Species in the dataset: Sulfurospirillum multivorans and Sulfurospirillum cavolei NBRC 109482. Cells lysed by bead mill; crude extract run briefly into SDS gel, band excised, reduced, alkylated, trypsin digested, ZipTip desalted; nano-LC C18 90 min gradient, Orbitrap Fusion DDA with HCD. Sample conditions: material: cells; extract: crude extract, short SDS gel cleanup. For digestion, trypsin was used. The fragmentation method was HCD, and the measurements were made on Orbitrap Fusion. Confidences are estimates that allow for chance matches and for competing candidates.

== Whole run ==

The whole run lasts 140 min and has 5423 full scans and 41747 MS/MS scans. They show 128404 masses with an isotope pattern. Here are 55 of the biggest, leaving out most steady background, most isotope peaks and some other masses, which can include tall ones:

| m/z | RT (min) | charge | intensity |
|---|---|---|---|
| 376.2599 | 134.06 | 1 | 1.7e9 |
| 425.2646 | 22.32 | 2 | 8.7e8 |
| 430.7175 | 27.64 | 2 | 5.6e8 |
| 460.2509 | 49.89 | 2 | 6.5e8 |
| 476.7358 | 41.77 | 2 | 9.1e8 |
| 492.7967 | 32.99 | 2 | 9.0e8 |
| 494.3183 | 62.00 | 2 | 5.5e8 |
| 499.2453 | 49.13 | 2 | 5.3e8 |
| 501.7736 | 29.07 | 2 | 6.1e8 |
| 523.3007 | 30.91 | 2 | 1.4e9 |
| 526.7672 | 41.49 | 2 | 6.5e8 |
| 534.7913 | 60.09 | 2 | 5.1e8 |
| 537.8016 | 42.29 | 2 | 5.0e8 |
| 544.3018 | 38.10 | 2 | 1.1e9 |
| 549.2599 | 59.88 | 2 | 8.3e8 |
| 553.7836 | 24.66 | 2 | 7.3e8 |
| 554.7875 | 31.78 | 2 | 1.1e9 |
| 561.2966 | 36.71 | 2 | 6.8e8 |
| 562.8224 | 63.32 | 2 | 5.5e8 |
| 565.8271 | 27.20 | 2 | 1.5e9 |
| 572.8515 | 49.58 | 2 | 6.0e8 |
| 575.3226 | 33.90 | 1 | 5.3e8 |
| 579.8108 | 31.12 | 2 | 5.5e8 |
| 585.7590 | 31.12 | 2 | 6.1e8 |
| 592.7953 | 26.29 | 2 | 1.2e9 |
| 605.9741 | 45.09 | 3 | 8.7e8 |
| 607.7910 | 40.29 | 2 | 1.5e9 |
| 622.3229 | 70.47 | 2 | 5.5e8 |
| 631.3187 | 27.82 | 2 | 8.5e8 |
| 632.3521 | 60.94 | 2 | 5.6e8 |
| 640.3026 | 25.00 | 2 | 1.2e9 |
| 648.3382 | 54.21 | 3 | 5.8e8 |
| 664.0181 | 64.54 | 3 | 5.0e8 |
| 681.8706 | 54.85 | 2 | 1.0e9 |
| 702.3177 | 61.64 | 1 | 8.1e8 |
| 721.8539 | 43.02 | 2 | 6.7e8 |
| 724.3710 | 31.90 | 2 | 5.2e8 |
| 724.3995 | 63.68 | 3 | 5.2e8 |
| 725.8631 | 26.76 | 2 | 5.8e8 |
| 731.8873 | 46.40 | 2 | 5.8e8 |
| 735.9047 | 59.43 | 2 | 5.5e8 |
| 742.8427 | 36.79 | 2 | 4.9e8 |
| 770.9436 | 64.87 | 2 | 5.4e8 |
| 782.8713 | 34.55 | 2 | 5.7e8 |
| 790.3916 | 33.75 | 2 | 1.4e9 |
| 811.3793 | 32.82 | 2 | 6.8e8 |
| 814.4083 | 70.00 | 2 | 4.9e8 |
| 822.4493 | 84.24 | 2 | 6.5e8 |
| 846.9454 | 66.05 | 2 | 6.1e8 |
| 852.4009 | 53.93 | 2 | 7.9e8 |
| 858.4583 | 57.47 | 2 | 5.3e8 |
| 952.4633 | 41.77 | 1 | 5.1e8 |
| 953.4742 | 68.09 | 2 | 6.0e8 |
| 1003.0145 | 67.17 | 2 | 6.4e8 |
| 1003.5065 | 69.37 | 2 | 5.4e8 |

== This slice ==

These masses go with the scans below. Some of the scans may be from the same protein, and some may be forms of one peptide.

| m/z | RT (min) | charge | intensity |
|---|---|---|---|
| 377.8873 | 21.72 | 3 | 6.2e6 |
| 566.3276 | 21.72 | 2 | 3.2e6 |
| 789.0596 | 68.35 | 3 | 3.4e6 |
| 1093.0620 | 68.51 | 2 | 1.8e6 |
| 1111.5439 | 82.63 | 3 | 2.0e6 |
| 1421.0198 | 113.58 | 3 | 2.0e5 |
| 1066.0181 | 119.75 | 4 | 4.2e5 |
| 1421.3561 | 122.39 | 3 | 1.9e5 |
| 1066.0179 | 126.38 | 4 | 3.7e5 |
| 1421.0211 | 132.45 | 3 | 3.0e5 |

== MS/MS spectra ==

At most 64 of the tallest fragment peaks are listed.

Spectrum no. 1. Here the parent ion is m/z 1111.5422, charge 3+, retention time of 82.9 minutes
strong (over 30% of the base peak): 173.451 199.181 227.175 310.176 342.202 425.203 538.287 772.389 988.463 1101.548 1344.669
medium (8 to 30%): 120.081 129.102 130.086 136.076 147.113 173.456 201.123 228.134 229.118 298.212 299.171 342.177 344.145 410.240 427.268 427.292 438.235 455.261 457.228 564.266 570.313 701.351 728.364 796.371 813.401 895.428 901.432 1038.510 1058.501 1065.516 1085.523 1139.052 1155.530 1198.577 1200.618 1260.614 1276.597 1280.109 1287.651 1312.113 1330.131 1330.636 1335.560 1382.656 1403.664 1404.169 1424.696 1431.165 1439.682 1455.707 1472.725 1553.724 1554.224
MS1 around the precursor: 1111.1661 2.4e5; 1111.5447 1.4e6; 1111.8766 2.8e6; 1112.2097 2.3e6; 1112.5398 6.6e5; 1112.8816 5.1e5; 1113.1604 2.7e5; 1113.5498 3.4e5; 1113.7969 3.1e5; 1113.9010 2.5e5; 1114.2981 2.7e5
Top hit: LLDIDNEGSVFKDDLDAQGSVLSEAYLDYK
Probability correct: 99%
Source protein: Porin (SMUL_3013, A0AA86DZD5)
Peak identities:
- imm F, 120.081
- y1-H2O, 129.102
- y1-NH3, 130.086
- imm Y, 136.076
- y1, 147.113
- a2, 199.181
- internal LS, 201.123
- b2, 227.175
- internal LD, 229.118
- y2, 310.176
- y5-H2O^2, 342.177
- b3, 342.202
- internal DID, 344.145
- y3, 425.203
- internal LDID, 457.228
- y4, 538.287
- b5, 570.313
- y5, 701.351
- y6, 772.389
- b7-NH3, 796.371
- b7, 813.401
- b16^2, 895.428
- y7, 901.432
- y8, 988.463
- b10-H2O, 1038.510
- y19^2, 1065.516
- y9, 1101.548
- y20^2, 1139.052
- y10, 1200.618
- y23^2, 1260.614
- y11, 1287.651
- y12, 1344.669
- y26-NH3^2, 1431.165
- y13-NH3, 1455.707
- y13, 1472.725
- y28^2, 1553.724
- y28^2 isotope, 1554.224

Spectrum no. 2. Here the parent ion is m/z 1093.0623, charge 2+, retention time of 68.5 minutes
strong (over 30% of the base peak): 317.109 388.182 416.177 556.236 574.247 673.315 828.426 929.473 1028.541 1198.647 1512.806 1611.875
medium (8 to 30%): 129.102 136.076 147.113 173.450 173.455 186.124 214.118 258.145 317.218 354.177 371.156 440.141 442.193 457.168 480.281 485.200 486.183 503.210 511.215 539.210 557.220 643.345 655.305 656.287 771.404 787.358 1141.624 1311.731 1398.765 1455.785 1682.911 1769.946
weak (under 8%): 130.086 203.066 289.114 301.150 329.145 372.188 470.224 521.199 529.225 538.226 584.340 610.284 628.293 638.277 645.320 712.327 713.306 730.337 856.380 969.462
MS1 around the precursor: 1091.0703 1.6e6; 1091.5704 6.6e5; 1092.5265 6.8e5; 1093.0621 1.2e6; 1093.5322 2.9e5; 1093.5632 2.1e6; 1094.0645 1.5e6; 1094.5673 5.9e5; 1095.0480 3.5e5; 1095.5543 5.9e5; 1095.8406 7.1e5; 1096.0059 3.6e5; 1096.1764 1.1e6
Top hit: SDNVSAVGGSLGIVTGQYYGLK
Probability correct: 99%
Source protein: Porin (SMUL_3013, A0AA86DZD5)
Peak identities:
- y1-H2O, 129.102
- y1-NH3, 130.086
- imm Y, 136.076
- y1, 147.113
- internal NV-CO, 186.124
- b2, 203.066
- internal NV, 214.118
- internal VSA, 258.145
- a3, 289.114
- internal NVS, 301.150
- b3, 317.109
- y3, 317.218
- internal DNV, 329.145
- internal NVSA, 372.188
- a4, 388.182
- b4, 416.177
- y4, 480.281
- b5-H2O, 485.200
- b5-NH3, 486.183
- b5, 503.210
- b6-H2O, 556.236
- b6-NH3, 557.220
- b6, 574.247
- y5, 643.345
- a7, 645.320
- b7-H2O, 655.305
- b7-NH3, 656.287
- b7, 673.315
- b8-H2O, 712.327
- b8-NH3, 713.306
- b8, 730.337
- y6, 771.404
- b9, 787.358
- y7, 828.426
- b10-H2O, 856.380
- y8, 929.473
- b11-H2O, 969.462
- y9, 1028.541
- y10, 1141.624
- y11, 1198.647
- y12, 1311.731
- y13, 1398.765
- y14, 1455.785
- y15, 1512.806
- y16, 1611.875
- y17, 1682.911
- y18, 1769.946

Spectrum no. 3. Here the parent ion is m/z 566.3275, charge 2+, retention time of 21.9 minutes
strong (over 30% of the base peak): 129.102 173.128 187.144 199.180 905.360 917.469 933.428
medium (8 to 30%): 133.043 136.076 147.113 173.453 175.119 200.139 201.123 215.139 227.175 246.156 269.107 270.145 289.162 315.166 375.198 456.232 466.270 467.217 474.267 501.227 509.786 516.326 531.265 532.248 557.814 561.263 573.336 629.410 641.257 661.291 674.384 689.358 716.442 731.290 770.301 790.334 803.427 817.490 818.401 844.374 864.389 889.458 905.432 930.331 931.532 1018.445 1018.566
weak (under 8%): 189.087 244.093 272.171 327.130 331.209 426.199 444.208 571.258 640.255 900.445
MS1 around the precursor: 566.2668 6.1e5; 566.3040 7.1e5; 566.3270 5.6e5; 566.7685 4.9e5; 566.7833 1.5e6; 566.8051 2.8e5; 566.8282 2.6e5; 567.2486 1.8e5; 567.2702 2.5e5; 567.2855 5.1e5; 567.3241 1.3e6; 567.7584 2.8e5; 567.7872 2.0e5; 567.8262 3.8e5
Top hit: ISNTSLK[+57.0215]VGR
Probability correct: 75%
Source protein: Porin (SMUL_3013, A0AA86DZD5), if the peptide is right
Peak identities:
- a2, 173.128
- y1, 175.119
- b2, 201.123
- b3, 315.166
- y3, 331.209
- y8^2, 466.270
- y9^2, 509.786
- y4, 516.326
- precursor-NH3^2, 557.814
- y5, 629.410
- y6, 716.442
- y7, 817.490
- y8, 931.532
- y9, 1018.566

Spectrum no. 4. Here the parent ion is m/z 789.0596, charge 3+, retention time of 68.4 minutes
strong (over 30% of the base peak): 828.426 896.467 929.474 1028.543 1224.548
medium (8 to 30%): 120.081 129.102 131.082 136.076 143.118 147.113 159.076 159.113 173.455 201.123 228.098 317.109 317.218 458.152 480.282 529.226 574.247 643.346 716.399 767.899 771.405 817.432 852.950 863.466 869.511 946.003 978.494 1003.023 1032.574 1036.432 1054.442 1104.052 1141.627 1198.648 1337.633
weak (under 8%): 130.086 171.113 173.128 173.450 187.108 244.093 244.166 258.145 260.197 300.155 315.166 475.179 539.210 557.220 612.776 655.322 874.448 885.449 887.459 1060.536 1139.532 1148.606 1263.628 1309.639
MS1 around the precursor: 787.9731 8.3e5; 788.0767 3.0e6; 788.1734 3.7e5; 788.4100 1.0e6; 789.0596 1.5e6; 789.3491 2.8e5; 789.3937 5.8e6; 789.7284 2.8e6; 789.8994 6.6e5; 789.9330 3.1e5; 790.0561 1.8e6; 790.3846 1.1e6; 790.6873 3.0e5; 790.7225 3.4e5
Top hit: no confident match

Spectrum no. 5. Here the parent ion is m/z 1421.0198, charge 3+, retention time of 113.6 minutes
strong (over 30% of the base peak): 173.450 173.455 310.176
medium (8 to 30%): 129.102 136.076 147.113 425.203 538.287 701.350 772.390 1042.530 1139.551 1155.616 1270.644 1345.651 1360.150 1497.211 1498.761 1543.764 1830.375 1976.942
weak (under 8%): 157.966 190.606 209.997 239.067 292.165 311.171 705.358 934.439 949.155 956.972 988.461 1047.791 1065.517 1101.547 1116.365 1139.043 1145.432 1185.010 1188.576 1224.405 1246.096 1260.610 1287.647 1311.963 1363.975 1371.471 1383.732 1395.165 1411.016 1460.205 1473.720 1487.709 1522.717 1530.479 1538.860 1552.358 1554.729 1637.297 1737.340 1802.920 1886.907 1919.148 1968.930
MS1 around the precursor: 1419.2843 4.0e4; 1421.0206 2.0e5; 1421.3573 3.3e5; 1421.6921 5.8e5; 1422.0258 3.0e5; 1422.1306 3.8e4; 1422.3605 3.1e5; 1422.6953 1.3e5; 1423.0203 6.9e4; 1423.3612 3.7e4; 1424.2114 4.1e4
Against scan 1, this peptide measures about 928.43 Da heavier. Shared peaks include that scan's y5, y6, y8, y9, y11, y19^2, y20^2 and y23^2. Shifted by that mass: that scan's b2 to 1155.616 (b11 here), b3 to 1270.644 (b12 here), b5 to 1498.761 (b14 here).
Top hit: AGVTFQTSHLLDIDNEGSVFKDDLDAQGSVLSEAYLDYK
Probability correct: 99%
Source protein: Porin (SMUL_3013, A0AA86DZD5)
Peak identities:
- y1-H2O, 129.102
- imm Y, 136.076
- y1, 147.113
- y2-H2O, 292.165
- y2, 310.176
- b4-H2O, 311.171
- y3, 425.203
- y4, 538.287
- y5, 701.350
- b7, 705.358
- y6, 772.390
- b18-H2O^2, 934.439
- y8, 988.461
- b10, 1042.530
- y19^2, 1065.517
- y9, 1101.547
- y20^2, 1139.043
- y20^2 isotope, 1139.551
- b11, 1155.616
- y21^2, 1188.576
- y23^2, 1260.610
- b12, 1270.644
- y11, 1287.647
- b13, 1383.732
- b26^2, 1395.165
- b28^2, 1487.709
- b14, 1498.761
- b29-NH3^2, 1522.717
- y14, 1543.764
- b31^2, 1637.297
- y17, 1886.907

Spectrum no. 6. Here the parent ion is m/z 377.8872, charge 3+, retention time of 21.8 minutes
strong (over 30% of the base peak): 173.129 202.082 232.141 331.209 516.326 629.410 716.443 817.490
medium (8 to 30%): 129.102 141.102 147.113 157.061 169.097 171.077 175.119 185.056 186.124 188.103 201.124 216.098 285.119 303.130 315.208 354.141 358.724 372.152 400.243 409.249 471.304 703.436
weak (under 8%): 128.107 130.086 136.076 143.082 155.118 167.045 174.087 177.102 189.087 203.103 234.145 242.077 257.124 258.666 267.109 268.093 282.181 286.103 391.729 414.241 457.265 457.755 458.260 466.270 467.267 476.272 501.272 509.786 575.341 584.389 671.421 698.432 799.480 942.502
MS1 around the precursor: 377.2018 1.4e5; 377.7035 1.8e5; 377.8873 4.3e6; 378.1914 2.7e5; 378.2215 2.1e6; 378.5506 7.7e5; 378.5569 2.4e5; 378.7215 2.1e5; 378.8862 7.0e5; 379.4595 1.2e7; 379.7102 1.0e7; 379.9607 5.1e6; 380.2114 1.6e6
Top hit: ISNTSLK[+57.0215]VGR
Probability correct: 90%
Source protein: Porin (SMUL_3013, A0AA86DZD5)
Peak identities:
- internal TS-H2O, 171.077
- a2, 173.129
- internal SN-CO, 174.087
- y1, 175.119
- internal NT-CO, 188.103
- internal TS, 189.087
- b2, 201.124
- internal SN, 202.082
- internal NT, 216.098
- y2, 232.141
- y4^2, 258.666
- internal SNT-H2O, 285.119
- internal SNT, 303.130
- y5^2, 315.208
- y3, 331.209
- y6^2, 358.724
- y7-H2O^2, 400.243
- y7^2, 409.249
- y8-H2O^2, 457.265
- y8-NH3^2, 457.755
- y8-NH3^2 isotope, 458.260
- y8^2, 466.270
- y9-NH3^2, 501.272
- y9^2, 509.786
- y4, 516.326
- y5, 629.410
- y6-H2O, 698.432
- y6, 716.443
- y7-H2O, 799.480
- y7, 817.490

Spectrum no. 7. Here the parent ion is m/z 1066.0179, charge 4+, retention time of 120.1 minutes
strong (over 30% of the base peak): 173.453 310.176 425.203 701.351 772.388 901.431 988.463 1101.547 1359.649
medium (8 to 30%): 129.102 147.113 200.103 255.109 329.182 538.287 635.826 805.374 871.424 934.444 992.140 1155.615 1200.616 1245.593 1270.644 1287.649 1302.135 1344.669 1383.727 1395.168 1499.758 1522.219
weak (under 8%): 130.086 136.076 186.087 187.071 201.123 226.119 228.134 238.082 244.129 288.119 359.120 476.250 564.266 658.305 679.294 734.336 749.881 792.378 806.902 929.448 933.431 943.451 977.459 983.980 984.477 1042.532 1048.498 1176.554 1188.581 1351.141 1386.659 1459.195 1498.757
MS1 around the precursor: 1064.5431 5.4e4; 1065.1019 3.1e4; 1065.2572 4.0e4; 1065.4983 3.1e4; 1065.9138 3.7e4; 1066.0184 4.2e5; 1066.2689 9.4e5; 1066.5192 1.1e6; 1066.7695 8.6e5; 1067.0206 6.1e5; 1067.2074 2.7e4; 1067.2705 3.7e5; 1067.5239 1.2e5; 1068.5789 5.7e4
Same neutral mass as scan 5, in a different charge state, but 7 min later. Shared peaks include that scan's y3, y4, y5, y6, y8, y9, y11 and y21^2.
Top hit: AGVTFQTSHLLDIDNEGSVFKDDLDAQGSVLSEAYLDYK
Probability correct: 99%
Source protein: Porin (SMUL_3013, A0AA86DZD5)
Peak identities:
- y1-H2O, 129.102
- y1-NH3, 130.086
- imm Y, 136.076
- y1, 147.113
- internal QG, 186.087
- internal EG, 187.071
- internal AQ, 200.103
- internal VT, 201.123
- b3, 228.134
- internal KD, 244.129
- internal SEA, 288.119
- y2, 310.176
- b4, 329.182
- internal DNE, 359.120
- y3, 425.203
- b5, 476.250
- y4, 538.287
- b12^2, 635.826
- y5, 701.351
- b14^2, 749.881
- y6, 772.388
- b15^2, 806.902
- b16^2, 871.424
- y7, 901.431
- b9, 929.448
- b18-H2O^2, 934.444
- b18^2, 943.451
- b19-H2O^2, 983.980
- b19-NH3^2, 984.477
- y8, 988.463
- b28^3, 992.140
- b10, 1042.532
- y9, 1101.547
- b11, 1155.615
- y21^2, 1188.581
- y10, 1200.616
- b23^2, 1245.593
- b12, 1270.644
- y11, 1287.649
- b24^2, 1302.135
- y12, 1344.669
- b25-NH3^2, 1351.141
- b25^2, 1359.649
- b13, 1383.727
- b26-NH3^2, 1386.659
- b26^2, 1395.168
- b27^2, 1459.195
- b14, 1498.757
- b14 isotope, 1499.758
- b29-H2O^2, 1522.219

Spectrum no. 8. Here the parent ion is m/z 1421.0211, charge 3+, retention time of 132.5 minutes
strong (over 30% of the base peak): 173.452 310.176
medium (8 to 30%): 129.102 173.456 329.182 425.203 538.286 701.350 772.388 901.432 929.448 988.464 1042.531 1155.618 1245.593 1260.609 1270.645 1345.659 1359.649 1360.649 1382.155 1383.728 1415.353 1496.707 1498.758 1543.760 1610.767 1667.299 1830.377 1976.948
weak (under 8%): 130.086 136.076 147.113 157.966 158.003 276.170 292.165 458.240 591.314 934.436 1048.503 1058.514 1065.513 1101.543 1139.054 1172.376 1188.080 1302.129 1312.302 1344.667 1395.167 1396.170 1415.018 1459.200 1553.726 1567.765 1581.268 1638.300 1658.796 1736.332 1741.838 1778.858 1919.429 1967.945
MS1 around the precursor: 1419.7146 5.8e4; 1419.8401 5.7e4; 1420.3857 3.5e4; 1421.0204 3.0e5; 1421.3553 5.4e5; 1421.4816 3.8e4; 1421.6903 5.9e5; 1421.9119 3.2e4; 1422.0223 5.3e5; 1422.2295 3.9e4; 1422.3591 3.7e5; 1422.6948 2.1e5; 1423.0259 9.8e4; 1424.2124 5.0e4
Same neutral mass as scan 7, at another charge, but 12 min later. Shared peaks include scan 7's y3, y4, y5, y6, y7, y8, y9 and y12.
Top hit: AGVTFQTSHLLDIDNEGSVFKDDLDAQGSVLSEAYLDYK
Probability correct: 99%
Source protein: Porin (SMUL_3013, A0AA86DZD5)
Peak identities:
- y1-H2O, 129.102
- y1-NH3, 130.086
- imm Y, 136.076
- y1, 147.113
- internal FK, 276.170
- y2-H2O, 292.165
- y2, 310.176
- b4, 329.182
- y3, 425.203
- b5-H2O, 458.240
- y4, 538.286
- y5, 701.350
- y6, 772.388
- y7, 901.432
- b9, 929.448
- b18-H2O^2, 934.436
- y8, 988.464
- b10, 1042.531
- y19^2, 1065.513
- y9, 1101.543
- y20^2, 1139.054
- b11, 1155.618
- b22^2, 1188.080
- b23^2, 1245.593
- y23^2, 1260.609
- b12, 1270.645
- b24^2, 1302.129
- y12, 1344.667
- y12 isotope, 1345.659
- b25^2, 1359.649
- y25^2, 1382.155
- b13, 1383.728
- b26^2, 1395.167
- precursor-H2O^3, 1415.018
- precursor-NH3^3, 1415.353
- b27^2, 1459.200
- b14, 1498.758
- y14, 1543.760
- y28^2, 1553.726
- y15, 1658.796
- b33-H2O^2, 1736.332
- b16, 1741.838
- y32^2, 1778.858
- b19-NH3, 1967.945

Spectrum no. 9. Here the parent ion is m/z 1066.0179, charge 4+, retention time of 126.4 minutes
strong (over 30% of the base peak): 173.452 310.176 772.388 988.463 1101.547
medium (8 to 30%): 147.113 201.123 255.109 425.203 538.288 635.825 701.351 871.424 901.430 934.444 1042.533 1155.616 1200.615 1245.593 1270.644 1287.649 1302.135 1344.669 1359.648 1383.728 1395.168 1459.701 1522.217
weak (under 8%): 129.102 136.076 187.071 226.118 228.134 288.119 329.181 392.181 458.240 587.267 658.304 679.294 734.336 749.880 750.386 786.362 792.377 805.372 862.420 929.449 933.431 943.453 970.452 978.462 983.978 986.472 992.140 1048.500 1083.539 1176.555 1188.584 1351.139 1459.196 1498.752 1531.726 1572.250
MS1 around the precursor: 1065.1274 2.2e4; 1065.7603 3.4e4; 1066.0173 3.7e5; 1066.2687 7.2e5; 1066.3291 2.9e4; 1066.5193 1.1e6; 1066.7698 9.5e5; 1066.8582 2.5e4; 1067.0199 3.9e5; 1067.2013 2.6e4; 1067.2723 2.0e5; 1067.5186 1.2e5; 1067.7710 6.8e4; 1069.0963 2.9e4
Same precursor as scan 7, but 6 min later. Recurring here: that scan's y6, y7, y8, y9, y10, y11, y12 and y21^2.
Top hit: AGVTFQTSHLLDIDNEGSVFKDDLDAQGSVLSEAYLDYK
Probability correct: 99%
Source protein: Porin (SMUL_3013, A0AA86DZD5)
Peak identities:
- y1-H2O, 129.102
- imm Y, 136.076
- y1, 147.113
- internal EG, 187.071
- internal VT, 201.123
- b3, 228.134
- internal SEA, 288.119
- y2, 310.176
- b4, 329.181
- internal YLD, 392.181
- y3, 425.203
- b5-H2O, 458.240
- y4, 538.288
- b12^2, 635.825
- y5, 701.351
- b14^2, 749.880
- b14^2 isotope, 750.386
- y6, 772.388
- b16-H2O^2, 862.420
- b16^2, 871.424
- y7, 901.430
- b9, 929.449
- b18-H2O^2, 934.444
- b18^2, 943.453
- y8-H2O, 970.452
- b19-H2O^2, 983.978
- y8, 988.463
- b28^3, 992.140
- b10, 1042.533
- y9-H2O, 1083.539
- y9, 1101.547
- b11, 1155.616
- y21^2, 1188.584
- y10, 1200.615
- b23^2, 1245.593
- b12, 1270.644
- y11, 1287.649
- b24^2, 1302.135
- y12, 1344.669
- b25-NH3^2, 1351.139
- b25^2, 1359.648
- b13, 1383.728
- b26^2, 1395.168
- b27^2, 1459.196
- b27^2 isotope, 1459.701
- b14, 1498.752
- b29-H2O^2, 1522.217
- b30-NH3^2, 1572.250

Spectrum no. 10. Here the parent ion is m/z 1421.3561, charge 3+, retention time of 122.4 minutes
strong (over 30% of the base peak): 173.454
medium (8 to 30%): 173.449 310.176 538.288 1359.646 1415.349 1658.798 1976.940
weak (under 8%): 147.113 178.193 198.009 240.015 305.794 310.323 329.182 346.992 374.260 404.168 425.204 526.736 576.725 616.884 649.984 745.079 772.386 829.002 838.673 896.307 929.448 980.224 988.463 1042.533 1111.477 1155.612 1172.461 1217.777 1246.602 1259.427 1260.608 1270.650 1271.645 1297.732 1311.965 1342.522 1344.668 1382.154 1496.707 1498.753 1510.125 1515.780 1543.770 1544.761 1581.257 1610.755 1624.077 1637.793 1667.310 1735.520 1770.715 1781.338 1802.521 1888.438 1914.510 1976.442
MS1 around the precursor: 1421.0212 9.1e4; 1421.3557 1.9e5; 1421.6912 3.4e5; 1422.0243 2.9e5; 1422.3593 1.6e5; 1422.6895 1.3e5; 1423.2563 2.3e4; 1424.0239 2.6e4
Top hit: AGVTFQTSHLLDIDNEGSVFKDDLDAQGSVLSEAYLDYK as its M+1 isotope
Probability correct: 45%
Next best: AGVTFQTSHLLDIDN[+0.9840]EGSVFKDDLDAQGSVLSEAYLDYK 35%
Source protein: Porin (SMUL_3013, A0AA86DZD5)
Peak identities (first sequence):
- y1, 147.113
- y2, 310.176
- b4, 329.182
- y3, 425.204
- y4, 538.288
- y6, 772.386
- b9, 929.448
- y8, 988.463
- b10, 1042.533
- b11, 1155.612
- y23^2, 1260.608
- b12, 1270.650
- b12 isotope, 1271.645
- y12, 1344.668
- b25^2, 1359.646
- y25^2, 1382.154
- precursor-NH3^3, 1415.349
- b14, 1498.753
- y14, 1543.770
- y14 isotope, 1544.761
- y15, 1658.798
- b37^2, 1976.442
- b37^2 isotope, 1976.940

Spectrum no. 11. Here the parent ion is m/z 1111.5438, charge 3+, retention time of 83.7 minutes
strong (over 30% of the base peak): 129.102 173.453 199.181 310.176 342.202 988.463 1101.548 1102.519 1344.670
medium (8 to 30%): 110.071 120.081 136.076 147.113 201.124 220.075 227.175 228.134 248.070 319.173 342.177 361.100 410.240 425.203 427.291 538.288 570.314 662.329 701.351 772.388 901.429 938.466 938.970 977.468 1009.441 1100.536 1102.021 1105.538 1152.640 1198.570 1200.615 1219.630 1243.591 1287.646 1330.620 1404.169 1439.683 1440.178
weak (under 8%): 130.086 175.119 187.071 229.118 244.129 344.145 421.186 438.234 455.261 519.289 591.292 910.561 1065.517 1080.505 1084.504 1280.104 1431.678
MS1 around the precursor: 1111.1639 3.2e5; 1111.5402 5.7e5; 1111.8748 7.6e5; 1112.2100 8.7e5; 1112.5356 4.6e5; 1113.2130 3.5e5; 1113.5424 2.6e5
The same precursor as scan 1. Shared peaks include that scan's y6, y7, y8, y9, y10, y11, y12 and y19^2.
Top hit: LLDIDNEGSVFKDDLDAQGSVLSEAYLDYK
Probability correct: 99%
Source protein: Porin (SMUL_3013, A0AA86DZD5)
Peak identities:
- imm F, 120.081
- y1-H2O, 129.102
- y1-NH3, 130.086
- imm Y, 136.076
- y1, 147.113
- internal EG, 187.071
- a2, 199.181
- internal LS, 201.124
- b2, 227.175
- internal LD, 229.118
- internal KD, 244.129
- y2, 310.176
- y5-H2O^2, 342.177
- b3, 342.202
- internal DID, 344.145
- y3, 425.203
- y4, 538.288
- b5, 570.314
- y5, 701.351
- y6, 772.388
- y7, 901.429
- y8, 988.463
- y19^2, 1065.517
- y9, 1101.548
- precursor-H2O^3, 1105.538
- y10, 1200.615
- y11, 1287.646
- y12, 1344.670

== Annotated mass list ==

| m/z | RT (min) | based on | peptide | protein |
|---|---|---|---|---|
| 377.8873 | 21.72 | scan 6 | ISNTSLK[+57.0215]VGR | Porin (A0AA86DZD5) |
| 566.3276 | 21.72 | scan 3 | ISNTSLK[+57.0215]VGR (uncertain) | Porin (A0AA86DZD5), if the peptide is right |
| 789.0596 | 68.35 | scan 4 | unknown | - |
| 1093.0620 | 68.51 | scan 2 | SDNVSAVGGSLGIVTGQYYGLK | Porin (A0AA86DZD5) |
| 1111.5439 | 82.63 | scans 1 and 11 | LLDIDNEGSVFKDDLDAQGSVLSEAYLDYK | Porin (A0AA86DZD5) |
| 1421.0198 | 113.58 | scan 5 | AGVTFQTSHLLDIDNEGSVFKDDLDAQGSVLSEAYLDYK | Porin (A0AA86DZD5) |
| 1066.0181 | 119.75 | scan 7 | AGVTFQTSHLLDIDNEGSVFKDDLDAQGSVLSEAYLDYK | Porin (A0AA86DZD5) |
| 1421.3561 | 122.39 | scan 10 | AGVTFQTSHLLDIDNEGSVFKDDLDAQGSVLSEAYLDYK as its M+1 isotope (uncertain) | Porin (A0AA86DZD5) |
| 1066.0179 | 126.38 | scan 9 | AGVTFQTSHLLDIDNEGSVFKDDLDAQGSVLSEAYLDYK | Porin (A0AA86DZD5) |
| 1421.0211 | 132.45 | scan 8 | AGVTFQTSHLLDIDNEGSVFKDDLDAQGSVLSEAYLDYK | Porin (A0AA86DZD5) |

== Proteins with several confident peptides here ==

- Scans 1, 2, 5, 6, 7, 8, 9, 10 and 11: 4 peptides of Porin (SMUL_3013, A0AA86DZD5). These scans cover residues 52-122 of its 416 residues. Scan 3 may belong here too.